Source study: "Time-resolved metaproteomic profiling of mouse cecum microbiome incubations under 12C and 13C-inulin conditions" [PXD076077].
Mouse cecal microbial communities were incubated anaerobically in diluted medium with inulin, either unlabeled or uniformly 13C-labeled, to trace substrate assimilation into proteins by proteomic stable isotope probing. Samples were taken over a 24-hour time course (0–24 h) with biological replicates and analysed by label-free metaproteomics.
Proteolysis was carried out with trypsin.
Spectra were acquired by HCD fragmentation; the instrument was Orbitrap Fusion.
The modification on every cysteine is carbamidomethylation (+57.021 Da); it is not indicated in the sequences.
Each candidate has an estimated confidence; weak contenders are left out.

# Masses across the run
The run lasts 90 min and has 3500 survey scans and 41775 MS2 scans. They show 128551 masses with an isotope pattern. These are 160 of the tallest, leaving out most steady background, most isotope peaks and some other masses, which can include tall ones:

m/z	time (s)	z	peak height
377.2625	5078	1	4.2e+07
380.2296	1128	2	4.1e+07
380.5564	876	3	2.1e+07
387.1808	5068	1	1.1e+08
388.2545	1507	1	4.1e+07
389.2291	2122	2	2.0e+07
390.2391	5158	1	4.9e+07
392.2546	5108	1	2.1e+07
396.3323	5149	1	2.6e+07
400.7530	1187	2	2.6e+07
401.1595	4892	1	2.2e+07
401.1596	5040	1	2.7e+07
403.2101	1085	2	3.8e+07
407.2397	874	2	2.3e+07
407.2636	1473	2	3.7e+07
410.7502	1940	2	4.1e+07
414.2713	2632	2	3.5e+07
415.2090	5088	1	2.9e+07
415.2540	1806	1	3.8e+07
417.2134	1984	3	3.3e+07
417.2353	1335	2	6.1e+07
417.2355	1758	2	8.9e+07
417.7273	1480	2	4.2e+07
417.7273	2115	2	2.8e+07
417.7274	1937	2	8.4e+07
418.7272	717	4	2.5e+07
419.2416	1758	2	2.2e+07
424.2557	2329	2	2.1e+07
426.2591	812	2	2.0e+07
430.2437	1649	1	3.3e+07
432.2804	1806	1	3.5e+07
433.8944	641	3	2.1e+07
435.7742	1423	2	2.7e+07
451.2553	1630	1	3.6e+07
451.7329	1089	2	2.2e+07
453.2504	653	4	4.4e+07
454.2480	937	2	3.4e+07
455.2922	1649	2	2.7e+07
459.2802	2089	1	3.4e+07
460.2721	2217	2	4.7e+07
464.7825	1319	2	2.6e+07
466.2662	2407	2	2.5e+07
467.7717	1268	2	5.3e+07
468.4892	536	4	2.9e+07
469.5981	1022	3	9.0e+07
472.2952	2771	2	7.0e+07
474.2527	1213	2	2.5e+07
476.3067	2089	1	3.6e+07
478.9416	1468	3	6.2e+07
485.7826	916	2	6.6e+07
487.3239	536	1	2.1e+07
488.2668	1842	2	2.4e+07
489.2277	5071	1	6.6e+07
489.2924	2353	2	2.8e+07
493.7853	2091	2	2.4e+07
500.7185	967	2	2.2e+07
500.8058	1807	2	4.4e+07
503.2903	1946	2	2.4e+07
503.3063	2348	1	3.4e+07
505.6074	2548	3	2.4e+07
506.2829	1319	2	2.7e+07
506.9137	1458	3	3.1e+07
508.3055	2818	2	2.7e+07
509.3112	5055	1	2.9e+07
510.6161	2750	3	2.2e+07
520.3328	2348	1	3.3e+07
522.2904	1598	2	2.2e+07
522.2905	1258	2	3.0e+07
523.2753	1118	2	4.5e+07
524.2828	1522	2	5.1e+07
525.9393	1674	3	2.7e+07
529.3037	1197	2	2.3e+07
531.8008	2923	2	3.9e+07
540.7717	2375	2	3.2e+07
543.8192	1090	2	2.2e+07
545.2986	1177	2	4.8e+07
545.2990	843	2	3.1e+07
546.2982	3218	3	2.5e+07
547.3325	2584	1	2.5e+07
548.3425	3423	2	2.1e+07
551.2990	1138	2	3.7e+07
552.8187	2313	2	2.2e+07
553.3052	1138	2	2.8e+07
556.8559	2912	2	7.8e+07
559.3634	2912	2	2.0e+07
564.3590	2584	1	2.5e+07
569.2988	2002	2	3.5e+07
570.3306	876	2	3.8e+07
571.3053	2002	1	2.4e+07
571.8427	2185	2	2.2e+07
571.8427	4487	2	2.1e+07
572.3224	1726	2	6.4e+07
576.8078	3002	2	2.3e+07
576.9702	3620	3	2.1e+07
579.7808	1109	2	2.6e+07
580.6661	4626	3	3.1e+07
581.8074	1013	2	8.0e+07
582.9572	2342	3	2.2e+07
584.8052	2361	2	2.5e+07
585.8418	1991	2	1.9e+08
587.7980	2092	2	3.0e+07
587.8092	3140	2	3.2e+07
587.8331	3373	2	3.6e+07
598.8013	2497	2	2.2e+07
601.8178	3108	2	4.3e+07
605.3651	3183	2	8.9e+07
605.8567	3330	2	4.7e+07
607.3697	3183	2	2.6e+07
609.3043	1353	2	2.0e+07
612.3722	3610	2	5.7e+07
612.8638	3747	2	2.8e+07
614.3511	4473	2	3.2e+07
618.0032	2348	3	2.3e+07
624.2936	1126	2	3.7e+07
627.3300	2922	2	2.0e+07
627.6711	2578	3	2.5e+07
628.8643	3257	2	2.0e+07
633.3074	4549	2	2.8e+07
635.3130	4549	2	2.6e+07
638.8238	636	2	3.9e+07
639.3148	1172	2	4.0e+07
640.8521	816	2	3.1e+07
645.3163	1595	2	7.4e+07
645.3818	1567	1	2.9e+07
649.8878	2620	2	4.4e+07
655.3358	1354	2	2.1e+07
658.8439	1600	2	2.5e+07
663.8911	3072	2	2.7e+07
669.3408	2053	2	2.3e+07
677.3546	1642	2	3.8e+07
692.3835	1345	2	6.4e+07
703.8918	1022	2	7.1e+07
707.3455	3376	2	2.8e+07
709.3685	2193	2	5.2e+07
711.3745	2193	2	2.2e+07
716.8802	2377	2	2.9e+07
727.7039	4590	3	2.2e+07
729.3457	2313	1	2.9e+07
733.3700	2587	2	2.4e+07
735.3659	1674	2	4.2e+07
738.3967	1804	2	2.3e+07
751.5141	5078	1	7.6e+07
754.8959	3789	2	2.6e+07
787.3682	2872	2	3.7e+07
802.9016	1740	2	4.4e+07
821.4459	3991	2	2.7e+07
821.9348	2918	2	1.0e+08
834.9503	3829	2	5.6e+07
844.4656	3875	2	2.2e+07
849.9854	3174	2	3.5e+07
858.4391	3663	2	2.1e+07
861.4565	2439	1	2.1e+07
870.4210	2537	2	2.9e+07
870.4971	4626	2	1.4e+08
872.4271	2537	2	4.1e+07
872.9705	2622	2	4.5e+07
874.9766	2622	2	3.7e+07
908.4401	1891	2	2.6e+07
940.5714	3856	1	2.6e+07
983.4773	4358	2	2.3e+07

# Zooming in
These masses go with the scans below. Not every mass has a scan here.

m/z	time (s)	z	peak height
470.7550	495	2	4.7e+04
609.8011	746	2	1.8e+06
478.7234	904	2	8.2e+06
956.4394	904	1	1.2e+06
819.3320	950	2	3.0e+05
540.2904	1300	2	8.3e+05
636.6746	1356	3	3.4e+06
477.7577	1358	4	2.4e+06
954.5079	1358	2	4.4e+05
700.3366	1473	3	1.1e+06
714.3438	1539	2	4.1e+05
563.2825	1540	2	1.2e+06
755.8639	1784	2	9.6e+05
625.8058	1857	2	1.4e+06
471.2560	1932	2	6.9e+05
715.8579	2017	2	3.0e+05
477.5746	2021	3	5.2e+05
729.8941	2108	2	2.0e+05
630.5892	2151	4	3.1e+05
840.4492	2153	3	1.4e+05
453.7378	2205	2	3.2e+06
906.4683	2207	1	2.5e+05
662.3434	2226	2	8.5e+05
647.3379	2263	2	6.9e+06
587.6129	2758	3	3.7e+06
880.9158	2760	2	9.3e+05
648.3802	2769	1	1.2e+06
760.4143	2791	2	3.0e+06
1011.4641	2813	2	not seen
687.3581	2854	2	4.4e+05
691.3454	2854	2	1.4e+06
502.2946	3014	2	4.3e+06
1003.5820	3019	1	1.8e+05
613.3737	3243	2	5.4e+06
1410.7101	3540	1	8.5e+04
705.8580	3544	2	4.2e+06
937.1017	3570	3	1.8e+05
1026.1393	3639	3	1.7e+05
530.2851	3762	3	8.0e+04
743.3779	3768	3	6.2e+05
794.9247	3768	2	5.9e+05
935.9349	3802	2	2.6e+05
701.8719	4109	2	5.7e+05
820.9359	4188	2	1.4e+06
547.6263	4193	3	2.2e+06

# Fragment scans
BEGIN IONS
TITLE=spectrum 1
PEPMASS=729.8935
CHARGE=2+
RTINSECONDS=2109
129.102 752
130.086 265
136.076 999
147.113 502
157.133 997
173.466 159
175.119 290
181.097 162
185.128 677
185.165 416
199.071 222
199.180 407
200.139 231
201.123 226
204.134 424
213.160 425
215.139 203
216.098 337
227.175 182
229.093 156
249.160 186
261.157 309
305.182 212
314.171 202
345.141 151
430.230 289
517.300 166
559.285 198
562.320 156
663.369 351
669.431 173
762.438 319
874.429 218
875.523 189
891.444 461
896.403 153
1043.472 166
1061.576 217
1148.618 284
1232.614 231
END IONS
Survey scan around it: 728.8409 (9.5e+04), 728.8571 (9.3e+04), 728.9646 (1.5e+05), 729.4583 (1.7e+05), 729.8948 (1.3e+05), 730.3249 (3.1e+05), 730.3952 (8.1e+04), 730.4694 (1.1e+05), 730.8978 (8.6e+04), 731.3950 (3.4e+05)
ID: LLNGGIGTTEENLK 0.60
Peak annotations:
129.102,y1-H2O
130.086,y1-NH3
147.113,y1
199.180,a2
227.175,b2
874.429,y8-NH3
891.444,y8
1232.614,y12

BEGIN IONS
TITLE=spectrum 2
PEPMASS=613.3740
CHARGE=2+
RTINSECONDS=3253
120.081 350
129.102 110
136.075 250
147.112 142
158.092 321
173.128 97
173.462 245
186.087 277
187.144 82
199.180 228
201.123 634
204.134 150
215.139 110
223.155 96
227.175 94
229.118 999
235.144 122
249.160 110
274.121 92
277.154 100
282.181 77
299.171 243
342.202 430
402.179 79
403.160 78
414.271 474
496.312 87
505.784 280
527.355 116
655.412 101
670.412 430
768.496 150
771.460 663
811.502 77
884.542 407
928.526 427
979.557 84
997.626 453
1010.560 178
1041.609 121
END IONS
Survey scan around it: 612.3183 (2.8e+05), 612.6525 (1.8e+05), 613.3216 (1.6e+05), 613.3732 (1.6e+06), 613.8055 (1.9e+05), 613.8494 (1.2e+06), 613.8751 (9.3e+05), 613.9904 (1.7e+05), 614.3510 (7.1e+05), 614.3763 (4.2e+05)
ID: VELITPIAIEK 0.99
Peak annotations:
129.102,y1-H2O
147.112,y1
187.144,IT-CO internal
199.180,LI-CO internal
201.123,a2
215.139,IT internal
227.175,LI internal
229.118,b2
282.181,PIA internal
342.202,b3
670.412,y6
771.460,y7
884.542,y8
997.626,y9

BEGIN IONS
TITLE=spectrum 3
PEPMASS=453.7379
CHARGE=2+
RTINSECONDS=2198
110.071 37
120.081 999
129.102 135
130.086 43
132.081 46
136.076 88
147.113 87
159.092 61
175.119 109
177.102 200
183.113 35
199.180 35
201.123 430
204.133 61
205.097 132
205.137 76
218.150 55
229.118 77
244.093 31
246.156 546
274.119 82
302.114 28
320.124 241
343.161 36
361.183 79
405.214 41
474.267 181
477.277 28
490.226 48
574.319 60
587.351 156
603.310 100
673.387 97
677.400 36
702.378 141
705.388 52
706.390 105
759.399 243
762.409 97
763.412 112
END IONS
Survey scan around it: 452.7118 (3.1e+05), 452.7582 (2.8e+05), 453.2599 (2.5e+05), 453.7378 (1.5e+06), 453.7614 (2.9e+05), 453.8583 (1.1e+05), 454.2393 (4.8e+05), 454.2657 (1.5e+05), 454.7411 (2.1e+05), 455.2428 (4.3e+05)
ID: FGDILDAR 0.99
Peak annotations:
120.081,imm F
175.119,y1
177.102,a2
201.123,DI-CO internal
205.097,b2
229.118,DI internal
246.156,y2
302.114,b3-H2O
320.124,b3
361.183,y3
474.267,y4
587.351,y5
702.378,y6
759.399,y7

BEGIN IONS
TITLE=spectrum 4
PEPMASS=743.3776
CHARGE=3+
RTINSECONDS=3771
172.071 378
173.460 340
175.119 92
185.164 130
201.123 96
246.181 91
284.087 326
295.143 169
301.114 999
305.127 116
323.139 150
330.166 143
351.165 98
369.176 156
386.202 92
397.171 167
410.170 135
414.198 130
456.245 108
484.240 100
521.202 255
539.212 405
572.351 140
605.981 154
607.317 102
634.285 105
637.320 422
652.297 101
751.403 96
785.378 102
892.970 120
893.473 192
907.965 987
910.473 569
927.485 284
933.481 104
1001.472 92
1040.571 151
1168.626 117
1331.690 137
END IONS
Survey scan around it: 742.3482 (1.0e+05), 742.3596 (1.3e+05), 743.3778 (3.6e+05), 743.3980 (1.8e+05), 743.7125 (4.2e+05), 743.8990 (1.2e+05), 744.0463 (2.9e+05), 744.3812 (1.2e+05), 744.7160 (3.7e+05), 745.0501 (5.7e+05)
ID: GNELPTDGLYQLGSHASEIVK 0.90
Peak annotations:
172.071,b2
246.181,y2
284.087,b3-NH3
301.114,b3
330.166,SEI internal
386.202,a4
397.171,b4-NH3
414.198,b4
484.240,PTDGL internal
751.403,y14^2+
907.965,y17^2+
927.485,y9
1040.571,y10
1168.626,y11
1331.690,y12

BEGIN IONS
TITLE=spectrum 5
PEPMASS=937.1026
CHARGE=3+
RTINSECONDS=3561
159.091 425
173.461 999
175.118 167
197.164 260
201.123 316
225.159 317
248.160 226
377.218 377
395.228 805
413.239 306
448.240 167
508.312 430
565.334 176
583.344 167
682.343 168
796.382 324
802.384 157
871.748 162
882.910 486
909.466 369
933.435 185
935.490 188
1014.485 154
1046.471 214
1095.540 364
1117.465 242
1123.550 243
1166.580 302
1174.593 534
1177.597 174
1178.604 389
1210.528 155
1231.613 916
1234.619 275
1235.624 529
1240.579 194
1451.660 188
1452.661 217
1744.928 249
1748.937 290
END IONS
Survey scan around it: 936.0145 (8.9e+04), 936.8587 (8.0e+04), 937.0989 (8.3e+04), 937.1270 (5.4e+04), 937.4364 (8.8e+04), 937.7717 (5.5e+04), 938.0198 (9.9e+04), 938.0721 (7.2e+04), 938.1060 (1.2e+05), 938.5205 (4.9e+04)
ID: no reliable match

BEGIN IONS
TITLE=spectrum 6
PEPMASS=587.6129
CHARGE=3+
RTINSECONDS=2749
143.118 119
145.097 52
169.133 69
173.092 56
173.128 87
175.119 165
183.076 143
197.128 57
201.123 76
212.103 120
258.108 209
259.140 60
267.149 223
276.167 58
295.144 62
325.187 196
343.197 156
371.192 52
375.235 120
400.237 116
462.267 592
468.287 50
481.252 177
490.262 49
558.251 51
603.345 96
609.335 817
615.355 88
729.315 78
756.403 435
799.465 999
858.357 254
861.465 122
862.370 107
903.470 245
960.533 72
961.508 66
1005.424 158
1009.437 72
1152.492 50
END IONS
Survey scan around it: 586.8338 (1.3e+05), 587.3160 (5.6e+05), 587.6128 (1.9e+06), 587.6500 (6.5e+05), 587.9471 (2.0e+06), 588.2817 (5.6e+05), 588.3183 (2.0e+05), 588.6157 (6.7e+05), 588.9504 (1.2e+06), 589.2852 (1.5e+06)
ID: AGGDKENGEFFFSVTR 0.99
Peak annotations:
173.128,VT-CO internal
175.119,y1
201.123,VT internal
259.140,y2-NH3
267.149,FF-CO internal
276.167,y2
295.144,FF internal
375.235,y3
462.267,y4
558.251,b6
609.335,y5
729.315,b8
756.403,y6
858.357,b9
903.470,y7
1005.424,b10
1152.492,b11

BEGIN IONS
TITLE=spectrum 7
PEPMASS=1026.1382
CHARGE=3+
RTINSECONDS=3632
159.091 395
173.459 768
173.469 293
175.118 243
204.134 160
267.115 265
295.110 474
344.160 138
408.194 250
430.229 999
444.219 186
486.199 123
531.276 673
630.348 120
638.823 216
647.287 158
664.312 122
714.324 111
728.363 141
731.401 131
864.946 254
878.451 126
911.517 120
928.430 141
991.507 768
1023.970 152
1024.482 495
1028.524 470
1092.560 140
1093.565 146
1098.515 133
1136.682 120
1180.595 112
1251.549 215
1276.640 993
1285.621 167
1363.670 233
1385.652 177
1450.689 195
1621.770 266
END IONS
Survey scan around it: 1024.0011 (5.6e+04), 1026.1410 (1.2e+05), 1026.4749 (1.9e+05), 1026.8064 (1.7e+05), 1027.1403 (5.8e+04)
ID: MYIANATGCSSIWGNSSPSTPYTVTPEGK 0.99
Peak annotations:
159.091,imm W
204.134,y2
267.115,a2
295.110,b2
408.194,b3
430.229,y4
531.276,y5
630.348,y6
638.823,y12^2+
647.287,b6-NH3
664.312,b6
991.507,y9
1092.560,y10
1093.565,y10 13C
1251.549,b12-H2O
1276.640,y12
1363.670,y13
1621.770,y16

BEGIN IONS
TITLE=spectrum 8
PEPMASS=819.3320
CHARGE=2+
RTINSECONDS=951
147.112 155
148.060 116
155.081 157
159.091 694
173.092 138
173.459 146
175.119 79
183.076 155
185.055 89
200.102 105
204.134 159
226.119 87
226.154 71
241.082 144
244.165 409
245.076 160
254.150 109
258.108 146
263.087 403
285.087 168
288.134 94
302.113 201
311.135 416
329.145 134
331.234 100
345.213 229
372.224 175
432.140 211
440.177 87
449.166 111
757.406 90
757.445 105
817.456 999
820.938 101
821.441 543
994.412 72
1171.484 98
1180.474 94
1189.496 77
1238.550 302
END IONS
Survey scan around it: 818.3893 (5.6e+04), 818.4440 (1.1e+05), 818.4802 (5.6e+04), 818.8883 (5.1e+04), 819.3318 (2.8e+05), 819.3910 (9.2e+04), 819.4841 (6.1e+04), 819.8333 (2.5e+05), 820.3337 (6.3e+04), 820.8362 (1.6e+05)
ID: EAQEDADKNSTWDE 0.90
Peak annotations:
148.060,y1
159.091,imm W
173.092,a2
183.076,b2-H2O
245.076,y2-H2O
263.087,y2
311.135,b3-H2O
329.145,b3
440.177,b4-H2O
449.166,y3
994.412,y8
1171.484,b11-H2O
1180.474,y10
1189.496,b11

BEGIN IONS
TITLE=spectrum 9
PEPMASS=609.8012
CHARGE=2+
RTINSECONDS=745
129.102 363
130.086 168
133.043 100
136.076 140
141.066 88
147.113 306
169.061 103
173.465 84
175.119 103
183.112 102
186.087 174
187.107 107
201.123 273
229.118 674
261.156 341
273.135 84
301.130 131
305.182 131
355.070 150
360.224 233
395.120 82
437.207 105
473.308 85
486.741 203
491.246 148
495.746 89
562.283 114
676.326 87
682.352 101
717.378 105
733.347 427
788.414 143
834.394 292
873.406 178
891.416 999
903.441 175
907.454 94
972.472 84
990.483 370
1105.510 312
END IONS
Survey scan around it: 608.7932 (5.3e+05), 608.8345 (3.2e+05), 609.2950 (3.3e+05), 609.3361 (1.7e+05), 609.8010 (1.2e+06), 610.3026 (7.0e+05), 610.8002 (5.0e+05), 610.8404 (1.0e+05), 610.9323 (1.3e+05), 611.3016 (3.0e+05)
ID: ANQDADEIVNK via the M+2 peak 0.90
Peak annotations:
129.102,y1-H2O
130.086,y1-NH3
147.113,y1
169.061,b2-NH3
186.087,b2
261.156,y2
360.224,y3
473.308,y4
717.378,y6
788.414,y7
903.441,y8

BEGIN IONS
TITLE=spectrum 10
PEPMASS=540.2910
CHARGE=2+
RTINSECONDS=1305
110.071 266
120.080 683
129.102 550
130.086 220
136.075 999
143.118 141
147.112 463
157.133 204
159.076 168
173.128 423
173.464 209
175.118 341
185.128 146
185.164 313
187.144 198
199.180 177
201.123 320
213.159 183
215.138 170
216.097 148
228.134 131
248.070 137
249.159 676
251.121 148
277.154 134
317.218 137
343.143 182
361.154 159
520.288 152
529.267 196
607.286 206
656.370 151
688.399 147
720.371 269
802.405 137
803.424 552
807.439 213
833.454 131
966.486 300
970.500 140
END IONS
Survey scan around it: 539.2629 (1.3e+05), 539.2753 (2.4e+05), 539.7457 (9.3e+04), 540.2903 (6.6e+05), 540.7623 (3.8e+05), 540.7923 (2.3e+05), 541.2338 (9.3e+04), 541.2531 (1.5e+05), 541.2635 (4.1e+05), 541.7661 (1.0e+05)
ID: IYDNGTVGLK 0.90
Peak annotations:
129.102,y1-H2O
130.086,y1-NH3
136.075,imm Y
147.112,y1
249.159,a2
277.154,b2
317.218,y3
688.399,y7
803.424,y8
966.486,y9
Likely co-fragmented peptide: CSIIEVM(+15.99)GR (2+), giving y1 175.118, b2 248.070, b3 361.154, y5 607.286, y6 720.371, y7 833.454

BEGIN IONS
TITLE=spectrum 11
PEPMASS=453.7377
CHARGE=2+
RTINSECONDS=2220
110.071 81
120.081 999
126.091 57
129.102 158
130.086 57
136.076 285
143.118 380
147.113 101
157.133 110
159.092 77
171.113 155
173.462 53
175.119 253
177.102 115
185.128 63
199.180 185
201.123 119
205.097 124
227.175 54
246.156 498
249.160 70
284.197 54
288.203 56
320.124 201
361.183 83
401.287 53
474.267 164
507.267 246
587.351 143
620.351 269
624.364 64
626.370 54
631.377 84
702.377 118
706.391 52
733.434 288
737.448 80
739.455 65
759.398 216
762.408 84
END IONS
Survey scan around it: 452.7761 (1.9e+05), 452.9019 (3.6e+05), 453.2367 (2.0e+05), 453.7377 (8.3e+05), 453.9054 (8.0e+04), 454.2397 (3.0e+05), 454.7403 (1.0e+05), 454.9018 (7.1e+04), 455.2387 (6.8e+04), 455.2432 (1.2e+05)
The same precursor as scan 3 and at about the same time. The peaks in common include scan 3's b3, y1, y2, y3, y4, y5, y6 and y7.
ID: FGDILDAR 0.99
Peak annotations:
120.081,imm F
175.119,y1
177.102,a2
199.180,IL-CO internal
205.097,b2
227.175,IL internal
246.156,y2
320.124,b3
361.183,y3
474.267,y4
587.351,y5
702.377,y6
759.398,y7

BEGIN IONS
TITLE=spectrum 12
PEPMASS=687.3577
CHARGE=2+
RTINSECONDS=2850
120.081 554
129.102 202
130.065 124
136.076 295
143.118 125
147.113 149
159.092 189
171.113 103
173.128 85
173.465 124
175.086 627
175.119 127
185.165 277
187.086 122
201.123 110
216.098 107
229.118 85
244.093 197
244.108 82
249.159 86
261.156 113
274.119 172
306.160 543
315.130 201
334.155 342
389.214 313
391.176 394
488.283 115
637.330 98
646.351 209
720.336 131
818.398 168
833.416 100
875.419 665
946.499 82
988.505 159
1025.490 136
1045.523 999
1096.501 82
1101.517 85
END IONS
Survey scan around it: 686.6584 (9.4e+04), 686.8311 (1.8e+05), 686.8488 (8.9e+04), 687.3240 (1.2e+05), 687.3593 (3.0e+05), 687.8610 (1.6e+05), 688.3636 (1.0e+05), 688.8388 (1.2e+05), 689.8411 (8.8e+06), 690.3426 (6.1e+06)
ID: unassigned

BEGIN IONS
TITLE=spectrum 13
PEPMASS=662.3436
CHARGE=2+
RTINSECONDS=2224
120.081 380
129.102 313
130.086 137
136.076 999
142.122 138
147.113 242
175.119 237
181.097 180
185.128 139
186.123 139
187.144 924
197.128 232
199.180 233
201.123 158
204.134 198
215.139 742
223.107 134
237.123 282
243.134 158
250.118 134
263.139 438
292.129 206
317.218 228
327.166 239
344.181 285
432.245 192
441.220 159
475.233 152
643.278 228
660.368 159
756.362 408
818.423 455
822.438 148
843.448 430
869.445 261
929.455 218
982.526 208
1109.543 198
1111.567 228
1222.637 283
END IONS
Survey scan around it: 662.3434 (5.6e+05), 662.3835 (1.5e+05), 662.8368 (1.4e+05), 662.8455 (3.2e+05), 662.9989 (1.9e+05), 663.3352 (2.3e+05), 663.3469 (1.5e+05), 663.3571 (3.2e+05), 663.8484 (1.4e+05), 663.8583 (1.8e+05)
ID: ITYQGTDIDLGK 0.99
Peak annotations:
129.102,y1-H2O
130.086,y1-NH3
136.076,imm Y
147.113,y1
186.123,y2-H2O
187.144,a2
197.128,b2-H2O
204.134,y2
215.139,b2
292.129,YQ internal
317.218,y3
432.245,y4
818.423,y8
929.455,y9-NH3
1109.543,y10

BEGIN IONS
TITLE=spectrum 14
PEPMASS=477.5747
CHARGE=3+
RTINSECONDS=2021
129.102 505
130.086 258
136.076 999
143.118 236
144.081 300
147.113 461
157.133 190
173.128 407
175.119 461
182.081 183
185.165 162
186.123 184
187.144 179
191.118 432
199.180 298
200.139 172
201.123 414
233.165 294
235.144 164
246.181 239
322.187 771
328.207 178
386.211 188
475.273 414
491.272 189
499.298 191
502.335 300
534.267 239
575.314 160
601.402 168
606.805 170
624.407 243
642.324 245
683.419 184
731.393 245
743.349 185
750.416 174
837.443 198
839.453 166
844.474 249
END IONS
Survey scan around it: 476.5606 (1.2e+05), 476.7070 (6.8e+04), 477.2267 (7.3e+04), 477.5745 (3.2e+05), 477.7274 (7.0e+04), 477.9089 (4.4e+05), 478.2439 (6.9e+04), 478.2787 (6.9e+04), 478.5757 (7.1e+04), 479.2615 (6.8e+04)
ID: FAACHLLNEEVK 0.99
Peak annotations:
129.102,y1-H2O
130.086,y1-NH3
147.113,y1
191.118,a2
246.181,y2
491.272,y8^2+
606.805,y10^2+
642.324,y11^2+
731.393,y6
844.474,y7

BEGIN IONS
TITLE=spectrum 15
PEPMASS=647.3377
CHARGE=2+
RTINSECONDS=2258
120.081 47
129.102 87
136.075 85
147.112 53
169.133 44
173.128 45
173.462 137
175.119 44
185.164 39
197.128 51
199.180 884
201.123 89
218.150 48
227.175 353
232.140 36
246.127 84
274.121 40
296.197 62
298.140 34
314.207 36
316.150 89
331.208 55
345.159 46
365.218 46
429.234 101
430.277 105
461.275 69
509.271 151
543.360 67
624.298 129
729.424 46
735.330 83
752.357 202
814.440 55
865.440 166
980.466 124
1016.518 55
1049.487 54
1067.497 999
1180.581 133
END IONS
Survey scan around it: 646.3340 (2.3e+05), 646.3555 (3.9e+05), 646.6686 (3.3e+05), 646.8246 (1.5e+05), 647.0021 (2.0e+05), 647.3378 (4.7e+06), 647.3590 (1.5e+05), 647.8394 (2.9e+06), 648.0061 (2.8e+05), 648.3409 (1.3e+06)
ID: ILSDIQDGSFAK 0.99
Peak annotations:
120.081,imm F
129.102,y1-H2O
147.112,y1
199.180,a2
201.123,y2-NH3
218.150,y2
227.175,b2
296.197,b3-H2O
298.140,LSD-H2O internal
314.207,b3
316.150,LSD internal
365.218,y3
429.234,b4
509.271,y5
624.298,y6
735.330,y7-NH3
752.357,y7
865.440,y8
980.466,y9
1049.487,y10-H2O
1067.497,y10
1180.581,y11

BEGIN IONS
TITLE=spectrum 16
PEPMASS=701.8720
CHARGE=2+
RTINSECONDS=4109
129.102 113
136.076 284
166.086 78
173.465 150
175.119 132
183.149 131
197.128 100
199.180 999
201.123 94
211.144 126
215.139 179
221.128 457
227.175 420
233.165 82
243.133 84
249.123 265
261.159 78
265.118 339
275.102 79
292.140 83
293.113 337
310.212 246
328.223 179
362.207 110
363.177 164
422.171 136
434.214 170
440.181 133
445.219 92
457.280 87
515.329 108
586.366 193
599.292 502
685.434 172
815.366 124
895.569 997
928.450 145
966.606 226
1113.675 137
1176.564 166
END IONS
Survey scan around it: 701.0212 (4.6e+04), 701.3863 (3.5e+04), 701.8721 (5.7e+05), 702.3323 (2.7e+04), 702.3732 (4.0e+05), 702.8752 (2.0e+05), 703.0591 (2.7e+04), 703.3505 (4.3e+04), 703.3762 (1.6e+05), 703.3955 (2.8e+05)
ID: LITFLDTPGHAAF 0.99
Peak annotations:
166.086,y1
199.180,a2
227.175,b2
292.140,PGH internal
310.212,b3-H2O
328.223,b3
362.207,ITF internal
363.177,PGHA internal
434.214,PGHAA internal
445.219,y4
457.280,b4-H2O
599.292,y6
815.366,y8
928.450,y9
1176.564,y11

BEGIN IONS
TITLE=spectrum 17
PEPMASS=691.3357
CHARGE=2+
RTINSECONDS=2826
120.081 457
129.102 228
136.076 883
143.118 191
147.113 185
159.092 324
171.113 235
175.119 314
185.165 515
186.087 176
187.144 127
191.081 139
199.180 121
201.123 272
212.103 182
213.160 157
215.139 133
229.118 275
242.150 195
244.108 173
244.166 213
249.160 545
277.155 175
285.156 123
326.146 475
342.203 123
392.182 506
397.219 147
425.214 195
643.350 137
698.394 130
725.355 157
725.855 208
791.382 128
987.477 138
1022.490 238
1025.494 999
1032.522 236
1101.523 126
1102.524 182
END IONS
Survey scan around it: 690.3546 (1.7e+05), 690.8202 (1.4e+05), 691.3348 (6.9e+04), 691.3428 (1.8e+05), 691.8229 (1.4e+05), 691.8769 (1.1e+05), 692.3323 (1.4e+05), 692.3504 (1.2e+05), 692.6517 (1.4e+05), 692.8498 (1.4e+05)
ID: PDHLQAAVQSCR 0.25; else GTGNWM(+15.99)LEDAIR via the M+3 peak 0.15
Different peptides fit this precursor.
Peak annotations (top candidate):
175.119,y1
791.382,y7
1032.522,y9

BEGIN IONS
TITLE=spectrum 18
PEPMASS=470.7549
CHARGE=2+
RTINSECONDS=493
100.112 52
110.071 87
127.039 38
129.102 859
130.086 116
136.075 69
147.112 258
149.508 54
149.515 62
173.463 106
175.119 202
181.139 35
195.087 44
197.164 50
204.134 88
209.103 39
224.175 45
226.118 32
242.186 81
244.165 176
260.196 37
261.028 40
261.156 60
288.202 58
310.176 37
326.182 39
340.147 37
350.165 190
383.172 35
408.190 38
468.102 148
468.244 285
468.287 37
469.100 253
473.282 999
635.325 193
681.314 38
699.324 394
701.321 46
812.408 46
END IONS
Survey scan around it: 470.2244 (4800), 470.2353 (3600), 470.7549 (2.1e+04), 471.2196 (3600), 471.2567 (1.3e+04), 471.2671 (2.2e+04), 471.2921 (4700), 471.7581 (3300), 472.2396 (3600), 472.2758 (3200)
ID: KLPGHM(+15.99)GGK 0.99
Peak annotations:
110.071,imm H
129.102,y1-H2O
130.086,y1-NH3
147.112,y1
204.134,y2
224.175,b2-H2O
242.186,b2
261.156,y3
350.165,y7^2+
408.190,y4
635.325,y7-CH4SO
699.324,y7
812.408,y8

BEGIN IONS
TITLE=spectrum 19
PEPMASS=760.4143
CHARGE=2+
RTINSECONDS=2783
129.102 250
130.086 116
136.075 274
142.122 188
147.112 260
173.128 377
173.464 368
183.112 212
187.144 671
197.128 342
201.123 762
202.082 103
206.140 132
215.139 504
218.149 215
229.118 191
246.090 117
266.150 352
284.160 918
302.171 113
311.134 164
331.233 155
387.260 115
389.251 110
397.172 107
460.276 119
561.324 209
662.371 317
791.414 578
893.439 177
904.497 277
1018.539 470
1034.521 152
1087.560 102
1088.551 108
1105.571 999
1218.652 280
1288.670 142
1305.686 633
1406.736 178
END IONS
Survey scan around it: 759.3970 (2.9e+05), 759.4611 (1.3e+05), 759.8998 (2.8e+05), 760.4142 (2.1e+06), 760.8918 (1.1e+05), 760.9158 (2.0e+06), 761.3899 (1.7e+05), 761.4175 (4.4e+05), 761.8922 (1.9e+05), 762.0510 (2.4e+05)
ID: no reliable match

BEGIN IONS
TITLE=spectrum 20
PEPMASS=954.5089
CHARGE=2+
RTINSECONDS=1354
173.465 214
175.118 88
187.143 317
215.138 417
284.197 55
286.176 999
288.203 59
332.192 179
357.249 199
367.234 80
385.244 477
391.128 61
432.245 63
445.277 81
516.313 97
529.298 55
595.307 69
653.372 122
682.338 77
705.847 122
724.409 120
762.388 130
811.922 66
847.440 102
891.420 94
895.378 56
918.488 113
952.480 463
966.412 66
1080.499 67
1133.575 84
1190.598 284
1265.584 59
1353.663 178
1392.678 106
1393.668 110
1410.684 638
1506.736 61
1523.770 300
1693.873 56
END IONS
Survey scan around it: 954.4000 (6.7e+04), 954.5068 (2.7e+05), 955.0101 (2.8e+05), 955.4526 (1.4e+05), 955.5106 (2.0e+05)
ID: TIAVIGYGSQGHAHALNAK 0.99
Peak annotations:
187.143,a2
215.138,b2
284.197,IAV internal
286.176,b3
332.192,y3
357.249,a4
367.234,b4-H2O
385.244,b4
445.277,y4
516.313,y5
653.372,y6
705.847,y14^2+
724.409,y7
762.388,y15^2+
811.922,y16^2+
847.440,y17^2+
918.488,y9
1133.575,y11
1190.598,y12
1353.663,y13
1393.668,y14-NH3
1410.684,y14
1506.736,y15-NH3
1523.770,y15
1693.873,y17

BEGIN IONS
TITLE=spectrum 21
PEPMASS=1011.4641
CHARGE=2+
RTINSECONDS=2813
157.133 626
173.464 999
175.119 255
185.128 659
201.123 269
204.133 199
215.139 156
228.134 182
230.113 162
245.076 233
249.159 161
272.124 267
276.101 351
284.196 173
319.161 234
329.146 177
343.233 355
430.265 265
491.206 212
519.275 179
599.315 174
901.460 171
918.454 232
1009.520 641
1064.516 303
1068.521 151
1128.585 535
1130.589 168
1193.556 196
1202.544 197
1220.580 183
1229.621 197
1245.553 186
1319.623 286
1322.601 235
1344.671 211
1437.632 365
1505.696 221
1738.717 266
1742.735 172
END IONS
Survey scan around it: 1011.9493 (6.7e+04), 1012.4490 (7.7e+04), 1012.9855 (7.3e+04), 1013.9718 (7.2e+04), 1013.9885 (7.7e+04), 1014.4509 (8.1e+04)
ID: ALVGDEDEEYDENLSPVK 0.99
Peak annotations:
157.133,a2
185.128,b2
272.124,VGD internal
284.196,b3
343.233,y3
430.265,y4
901.460,y8
1064.516,y9
1193.556,y10
1322.601,y11
1437.632,y12
1738.717,y15

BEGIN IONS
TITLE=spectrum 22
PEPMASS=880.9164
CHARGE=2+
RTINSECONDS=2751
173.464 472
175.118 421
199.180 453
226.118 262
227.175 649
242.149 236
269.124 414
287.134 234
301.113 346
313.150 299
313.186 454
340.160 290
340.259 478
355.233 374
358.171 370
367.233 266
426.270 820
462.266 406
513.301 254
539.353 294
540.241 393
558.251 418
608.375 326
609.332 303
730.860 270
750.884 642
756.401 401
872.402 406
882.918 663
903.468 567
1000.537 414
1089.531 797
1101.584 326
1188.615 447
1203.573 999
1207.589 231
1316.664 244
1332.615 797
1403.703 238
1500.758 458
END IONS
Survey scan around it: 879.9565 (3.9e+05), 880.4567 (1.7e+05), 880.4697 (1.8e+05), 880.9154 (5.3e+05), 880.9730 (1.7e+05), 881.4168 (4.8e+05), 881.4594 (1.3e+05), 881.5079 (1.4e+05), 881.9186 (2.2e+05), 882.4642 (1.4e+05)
Same neutral mass as scan 6, at another charge and at about the same time. Shared peaks include scan 6's b6, y1, y4, y5, y6 and y7.
ID: AGGDKENGEFFFSVTR 0.99
Peak annotations:
175.118,y1
301.113,b4
358.171,GGDK internal
462.266,y4
540.241,b6-H2O
558.251,b6
609.332,y5
730.860,y12^2+
756.401,y6
872.402,p-NH3^2+
903.468,y7
1089.531,y9
1203.573,y10
1332.615,y11
Likely co-fragmented peptide: ASVPSGASTGVNEALELR (2+), giving y9 1000.537, y10 1101.584, y11 1188.615, y14 1403.703, y15 1500.758

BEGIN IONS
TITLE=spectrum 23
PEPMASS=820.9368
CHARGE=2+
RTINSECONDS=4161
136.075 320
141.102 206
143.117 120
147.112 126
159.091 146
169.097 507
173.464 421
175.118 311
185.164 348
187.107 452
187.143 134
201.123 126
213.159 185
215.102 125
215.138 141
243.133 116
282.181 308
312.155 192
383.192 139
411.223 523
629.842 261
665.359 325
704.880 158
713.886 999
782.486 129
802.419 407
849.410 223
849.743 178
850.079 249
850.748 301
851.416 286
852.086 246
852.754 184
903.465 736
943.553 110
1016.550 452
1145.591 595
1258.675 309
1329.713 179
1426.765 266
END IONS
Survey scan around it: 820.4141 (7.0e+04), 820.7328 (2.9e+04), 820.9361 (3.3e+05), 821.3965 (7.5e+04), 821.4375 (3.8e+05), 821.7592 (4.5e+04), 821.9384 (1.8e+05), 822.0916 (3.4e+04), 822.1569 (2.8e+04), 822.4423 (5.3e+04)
ID: DVPALEITHTFLER 0.99
Peak annotations:
141.102,PA-CO internal
169.097,PA internal
175.118,y1
187.107,a2
187.143,IT-CO internal
215.102,b2
215.138,IT internal
243.133,LE internal
282.181,PAL internal
312.155,b3
383.192,b4
411.223,PALE internal
629.842,y10^2+
665.359,y5
704.880,y12-H2O^2+
713.886,y12^2+
802.419,y6
903.465,y7
1016.550,y8
1145.591,y9
1258.675,y10
1329.713,y11
1426.765,y12

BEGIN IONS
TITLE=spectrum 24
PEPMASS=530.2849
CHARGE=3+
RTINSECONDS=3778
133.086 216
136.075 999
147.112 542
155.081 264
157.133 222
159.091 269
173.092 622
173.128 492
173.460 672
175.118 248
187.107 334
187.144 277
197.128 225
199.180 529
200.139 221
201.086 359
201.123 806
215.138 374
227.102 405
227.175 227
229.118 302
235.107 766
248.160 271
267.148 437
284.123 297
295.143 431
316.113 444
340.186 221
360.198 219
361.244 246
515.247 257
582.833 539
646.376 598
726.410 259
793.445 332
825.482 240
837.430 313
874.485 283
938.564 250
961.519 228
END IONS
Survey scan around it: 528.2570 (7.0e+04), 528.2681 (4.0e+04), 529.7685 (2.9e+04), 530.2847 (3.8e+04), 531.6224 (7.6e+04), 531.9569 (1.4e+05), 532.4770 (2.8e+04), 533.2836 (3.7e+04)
ID: ATEVNISDLDAVITK 0.99
Peak annotations:
147.112,y1
155.081,b2-H2O
173.092,b2
248.160,y2
284.123,b3-H2O
361.244,y3
515.247,b5
646.376,y6
874.485,y8
961.519,y9

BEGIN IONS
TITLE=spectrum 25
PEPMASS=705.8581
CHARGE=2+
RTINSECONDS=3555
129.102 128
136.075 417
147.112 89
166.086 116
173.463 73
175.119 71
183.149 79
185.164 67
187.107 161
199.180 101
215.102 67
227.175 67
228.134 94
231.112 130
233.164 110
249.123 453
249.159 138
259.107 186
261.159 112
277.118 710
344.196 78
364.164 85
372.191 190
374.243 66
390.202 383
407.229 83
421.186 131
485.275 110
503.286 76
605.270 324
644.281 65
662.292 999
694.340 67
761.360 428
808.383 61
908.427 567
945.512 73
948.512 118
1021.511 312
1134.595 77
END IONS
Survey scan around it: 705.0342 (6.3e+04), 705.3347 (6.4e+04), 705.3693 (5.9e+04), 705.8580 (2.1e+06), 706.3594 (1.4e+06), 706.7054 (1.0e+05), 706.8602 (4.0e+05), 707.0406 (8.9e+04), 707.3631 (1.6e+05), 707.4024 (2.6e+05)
ID: EFIIFVGPSGCGK 0.99
Peak annotations:
129.102,y1-H2O
147.112,y1
187.107,y2-NH3
199.180,II-CO internal
227.175,II internal
233.164,FI-CO internal
249.123,a2
259.107,b2-H2O
261.159,FI internal
277.118,b2
364.164,y3
372.191,b3-H2O
374.243,FII internal
390.202,b3
421.186,y4
485.275,b4-H2O
503.286,b4
605.270,y6
644.281,y7-H2O
662.292,y7
761.360,y8
908.427,y9
1021.511,y10
1134.595,y11

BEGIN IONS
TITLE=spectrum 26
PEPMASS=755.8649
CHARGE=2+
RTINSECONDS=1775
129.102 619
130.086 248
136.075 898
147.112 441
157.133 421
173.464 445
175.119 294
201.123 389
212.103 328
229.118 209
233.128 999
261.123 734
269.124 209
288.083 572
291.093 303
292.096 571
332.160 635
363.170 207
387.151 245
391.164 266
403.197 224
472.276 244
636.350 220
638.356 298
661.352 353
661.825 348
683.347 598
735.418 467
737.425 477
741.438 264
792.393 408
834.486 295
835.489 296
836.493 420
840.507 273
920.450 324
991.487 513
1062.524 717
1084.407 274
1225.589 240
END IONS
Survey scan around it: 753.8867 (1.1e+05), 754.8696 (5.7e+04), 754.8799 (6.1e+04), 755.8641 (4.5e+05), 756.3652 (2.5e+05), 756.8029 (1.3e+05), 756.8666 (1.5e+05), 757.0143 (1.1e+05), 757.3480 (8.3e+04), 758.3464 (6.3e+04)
ID: STPYAAQMAAETAAK 0.99
Peak annotations:
129.102,y1-H2O
130.086,y1-NH3
136.075,imm Y
147.112,y1
201.123,y2-NH3
332.160,PYA internal
403.197,PYAA internal
661.352,y7
661.825,y13^2+
792.393,y8
920.450,y9
991.487,y10
1062.524,y11
1225.589,y12

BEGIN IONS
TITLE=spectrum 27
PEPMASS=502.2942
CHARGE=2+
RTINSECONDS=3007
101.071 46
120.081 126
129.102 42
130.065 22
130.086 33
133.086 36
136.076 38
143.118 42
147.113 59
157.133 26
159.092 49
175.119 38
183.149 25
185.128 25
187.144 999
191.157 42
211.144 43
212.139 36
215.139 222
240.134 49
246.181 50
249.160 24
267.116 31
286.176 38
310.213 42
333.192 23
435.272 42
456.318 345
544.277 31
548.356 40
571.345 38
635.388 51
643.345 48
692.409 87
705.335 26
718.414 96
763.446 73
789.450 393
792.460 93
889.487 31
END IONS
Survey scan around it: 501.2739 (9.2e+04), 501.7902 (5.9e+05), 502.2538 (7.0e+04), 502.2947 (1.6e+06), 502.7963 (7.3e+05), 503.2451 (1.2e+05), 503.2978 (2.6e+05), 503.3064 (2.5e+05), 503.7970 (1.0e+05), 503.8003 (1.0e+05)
ID: TLAFDPLVK 0.99
Peak annotations:
120.081,imm F
129.102,y1-H2O
130.086,y1-NH3
147.113,y1
157.133,LA-CO internal
183.149,PL-CO internal
185.128,LA internal
187.144,a2
211.144,PL internal
215.139,b2
246.181,y2
286.176,b3
310.213,PLV internal
456.318,y4
571.345,y5
718.414,y6
789.450,y7

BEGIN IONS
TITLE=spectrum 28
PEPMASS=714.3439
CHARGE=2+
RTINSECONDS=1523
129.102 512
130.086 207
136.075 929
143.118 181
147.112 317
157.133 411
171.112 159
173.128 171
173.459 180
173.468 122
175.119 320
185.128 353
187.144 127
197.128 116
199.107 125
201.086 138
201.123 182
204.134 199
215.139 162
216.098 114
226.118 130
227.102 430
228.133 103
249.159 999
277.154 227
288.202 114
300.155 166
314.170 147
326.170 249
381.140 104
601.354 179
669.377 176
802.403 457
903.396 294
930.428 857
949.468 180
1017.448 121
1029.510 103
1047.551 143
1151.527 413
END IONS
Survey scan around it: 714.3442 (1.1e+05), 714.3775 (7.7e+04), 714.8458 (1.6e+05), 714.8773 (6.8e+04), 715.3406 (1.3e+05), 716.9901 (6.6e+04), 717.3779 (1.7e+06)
ID: YISDFPNNTTAGK 0.90
Peak annotations:
129.102,y1-H2O
130.086,y1-NH3
136.075,imm Y
147.112,y1
204.134,y2
249.159,a2
277.154,b2
802.403,y8
949.468,y9
1151.527,y11

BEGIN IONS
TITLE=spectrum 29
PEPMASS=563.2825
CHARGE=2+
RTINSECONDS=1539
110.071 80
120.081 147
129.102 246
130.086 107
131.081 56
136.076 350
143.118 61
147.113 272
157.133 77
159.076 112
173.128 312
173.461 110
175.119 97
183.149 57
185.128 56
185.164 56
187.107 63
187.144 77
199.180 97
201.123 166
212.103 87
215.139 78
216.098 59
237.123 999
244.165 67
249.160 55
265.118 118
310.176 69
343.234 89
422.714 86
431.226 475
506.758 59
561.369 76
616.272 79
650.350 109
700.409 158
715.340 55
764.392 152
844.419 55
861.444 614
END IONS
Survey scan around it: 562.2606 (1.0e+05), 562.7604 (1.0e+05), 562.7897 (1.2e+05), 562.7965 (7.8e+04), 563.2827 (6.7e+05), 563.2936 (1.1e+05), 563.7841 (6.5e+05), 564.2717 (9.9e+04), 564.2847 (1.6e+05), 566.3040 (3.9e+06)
ID: TYPNGFEAVK 0.90
Peak annotations:
120.081,imm F
129.102,y1-H2O
130.086,y1-NH3
136.076,imm Y
147.113,y1
212.103,PN internal
237.123,a2
265.118,b2
422.714,y8-NH3^2+
431.226,y8^2+
616.272,PNGFEA internal
650.350,y6
764.392,y7
844.419,y8-NH3
861.444,y8

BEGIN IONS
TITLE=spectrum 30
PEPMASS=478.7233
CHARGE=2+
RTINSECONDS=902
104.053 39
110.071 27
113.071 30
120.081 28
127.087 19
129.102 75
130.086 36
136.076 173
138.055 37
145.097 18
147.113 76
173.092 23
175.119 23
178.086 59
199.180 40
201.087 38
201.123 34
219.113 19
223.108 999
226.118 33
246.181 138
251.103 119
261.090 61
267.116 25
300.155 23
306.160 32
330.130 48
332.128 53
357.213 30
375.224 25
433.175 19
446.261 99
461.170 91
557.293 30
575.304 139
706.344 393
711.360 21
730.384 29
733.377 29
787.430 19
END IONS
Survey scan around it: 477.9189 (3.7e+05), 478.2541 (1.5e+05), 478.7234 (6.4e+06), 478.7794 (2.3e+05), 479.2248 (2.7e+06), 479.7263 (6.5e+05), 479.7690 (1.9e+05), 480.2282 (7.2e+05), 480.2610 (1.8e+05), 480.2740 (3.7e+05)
ID: SYMEAEVK 0.99
Peak annotations:
104.053,imm M
129.102,y1-H2O
130.086,y1-NH3
136.076,imm Y
147.113,y1
173.092,EA-CO internal
201.087,EA internal
223.108,a2
246.181,y2
251.103,b2
261.090,ME internal
300.155,AEV internal
330.130,EAE internal
332.128,MEA internal
357.213,y3-H2O
375.224,y3
446.261,y4
461.170,MEAE internal
557.293,y5-H2O
575.304,y5
706.344,y6

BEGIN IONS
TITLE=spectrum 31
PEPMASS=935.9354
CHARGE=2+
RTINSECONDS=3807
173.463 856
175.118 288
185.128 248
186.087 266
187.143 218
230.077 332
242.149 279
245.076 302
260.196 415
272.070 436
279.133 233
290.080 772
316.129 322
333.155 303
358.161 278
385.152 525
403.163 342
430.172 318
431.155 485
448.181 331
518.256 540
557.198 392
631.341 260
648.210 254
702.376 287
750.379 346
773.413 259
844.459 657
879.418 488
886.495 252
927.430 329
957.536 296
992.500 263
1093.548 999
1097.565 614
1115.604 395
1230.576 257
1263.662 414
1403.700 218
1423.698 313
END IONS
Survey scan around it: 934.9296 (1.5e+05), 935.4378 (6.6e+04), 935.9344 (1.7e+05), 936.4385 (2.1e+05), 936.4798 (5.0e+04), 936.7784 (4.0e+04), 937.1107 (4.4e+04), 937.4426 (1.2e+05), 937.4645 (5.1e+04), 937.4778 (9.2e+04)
ID: QGFDCGITIENFNDIK 0.99
Peak annotations:
186.087,b2
260.196,y2
316.129,b3-NH3
333.155,b3
430.172,b4-H2O
431.155,b4-NH3
448.181,b4
648.210,b6-NH3
750.379,y6
879.418,y7
927.430,p-NH3^2+
992.500,y8
1093.548,y9
1263.662,y11
1423.698,y12

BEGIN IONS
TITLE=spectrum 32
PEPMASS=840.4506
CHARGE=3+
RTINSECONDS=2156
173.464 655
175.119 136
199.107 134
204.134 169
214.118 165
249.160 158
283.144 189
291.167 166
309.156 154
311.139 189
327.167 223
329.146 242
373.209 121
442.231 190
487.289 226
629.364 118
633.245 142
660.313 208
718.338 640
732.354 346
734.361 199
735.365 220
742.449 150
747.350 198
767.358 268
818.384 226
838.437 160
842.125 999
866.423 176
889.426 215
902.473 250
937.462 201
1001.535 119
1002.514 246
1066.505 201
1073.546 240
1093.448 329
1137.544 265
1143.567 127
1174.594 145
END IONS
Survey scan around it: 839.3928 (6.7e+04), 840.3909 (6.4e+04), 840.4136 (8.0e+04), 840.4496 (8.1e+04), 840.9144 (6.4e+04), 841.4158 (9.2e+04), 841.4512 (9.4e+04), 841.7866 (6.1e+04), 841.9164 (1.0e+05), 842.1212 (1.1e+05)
ID: AEQIIKEDKELHDEVIAAPVSGK 0.90
Peak annotations:
204.134,y2
291.167,y3
311.139,b3-H2O
329.146,b3
373.209,y4-NH3
442.231,b4
487.289,y5
629.364,y7
742.449,y8
Likely co-fragmented peptide: VNPTQAEAVTM(+15.99)ACLR (2+), giving y1 175.119, b2 214.118, y6 767.358, y7 866.423, y8 937.462, y9 1066.505, y10 1137.544

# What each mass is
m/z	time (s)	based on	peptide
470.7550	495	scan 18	KLPGHM(+15.99)GGK
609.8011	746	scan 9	ANQDADEIVNK via the M+2 peak
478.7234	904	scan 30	SYMEAEVK
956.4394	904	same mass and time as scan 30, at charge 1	SYMEAEVK
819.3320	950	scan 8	EAQEDADKNSTWDE
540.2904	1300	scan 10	IYDNGTVGLK
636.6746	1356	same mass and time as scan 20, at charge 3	TIAVIGYGSQGHAHALNAK
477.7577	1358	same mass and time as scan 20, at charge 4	TIAVIGYGSQGHAHALNAK
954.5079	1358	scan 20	TIAVIGYGSQGHAHALNAK
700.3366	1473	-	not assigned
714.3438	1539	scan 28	YISDFPNNTTAGK
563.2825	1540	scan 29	TYPNGFEAVK
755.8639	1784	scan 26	STPYAAQMAAETAAK
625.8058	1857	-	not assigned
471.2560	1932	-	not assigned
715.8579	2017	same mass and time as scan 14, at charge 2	FAACHLLNEEVK
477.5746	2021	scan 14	FAACHLLNEEVK
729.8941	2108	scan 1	LLNGGIGTTEENLK (uncertain)
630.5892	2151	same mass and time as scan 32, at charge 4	AEQIIKEDKELHDEVIAAPVSGK
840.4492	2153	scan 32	AEQIIKEDKELHDEVIAAPVSGK
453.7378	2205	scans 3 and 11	FGDILDAR
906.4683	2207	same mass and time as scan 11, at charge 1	FGDILDAR
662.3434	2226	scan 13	ITYQGTDIDLGK
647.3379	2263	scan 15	ILSDIQDGSFAK
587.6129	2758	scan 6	AGGDKENGEFFFSVTR
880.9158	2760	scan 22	AGGDKENGEFFFSVTR
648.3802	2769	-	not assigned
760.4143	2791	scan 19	not assigned
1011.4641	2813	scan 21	ALVGDEDEEYDENLSPVK
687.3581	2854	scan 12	not assigned
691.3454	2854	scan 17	PDHLQAAVQSCR (only a guess)
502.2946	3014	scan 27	TLAFDPLVK
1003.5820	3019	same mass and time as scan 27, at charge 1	TLAFDPLVK
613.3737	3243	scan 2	VELITPIAIEK
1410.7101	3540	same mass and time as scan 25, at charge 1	EFIIFVGPSGCGK
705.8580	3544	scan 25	EFIIFVGPSGCGK
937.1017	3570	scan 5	not assigned
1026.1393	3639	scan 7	MYIANATGCSSIWGNSSPSTPYTVTPEGK
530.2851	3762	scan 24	ATEVNISDLDAVITK
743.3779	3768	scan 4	GNELPTDGLYQLGSHASEIVK
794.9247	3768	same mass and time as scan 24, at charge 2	ATEVNISDLDAVITK
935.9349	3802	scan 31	QGFDCGITIENFNDIK
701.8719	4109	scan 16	LITFLDTPGHAAF
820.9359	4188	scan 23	DVPALEITHTFLER
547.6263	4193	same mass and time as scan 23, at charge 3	DVPALEITHTFLER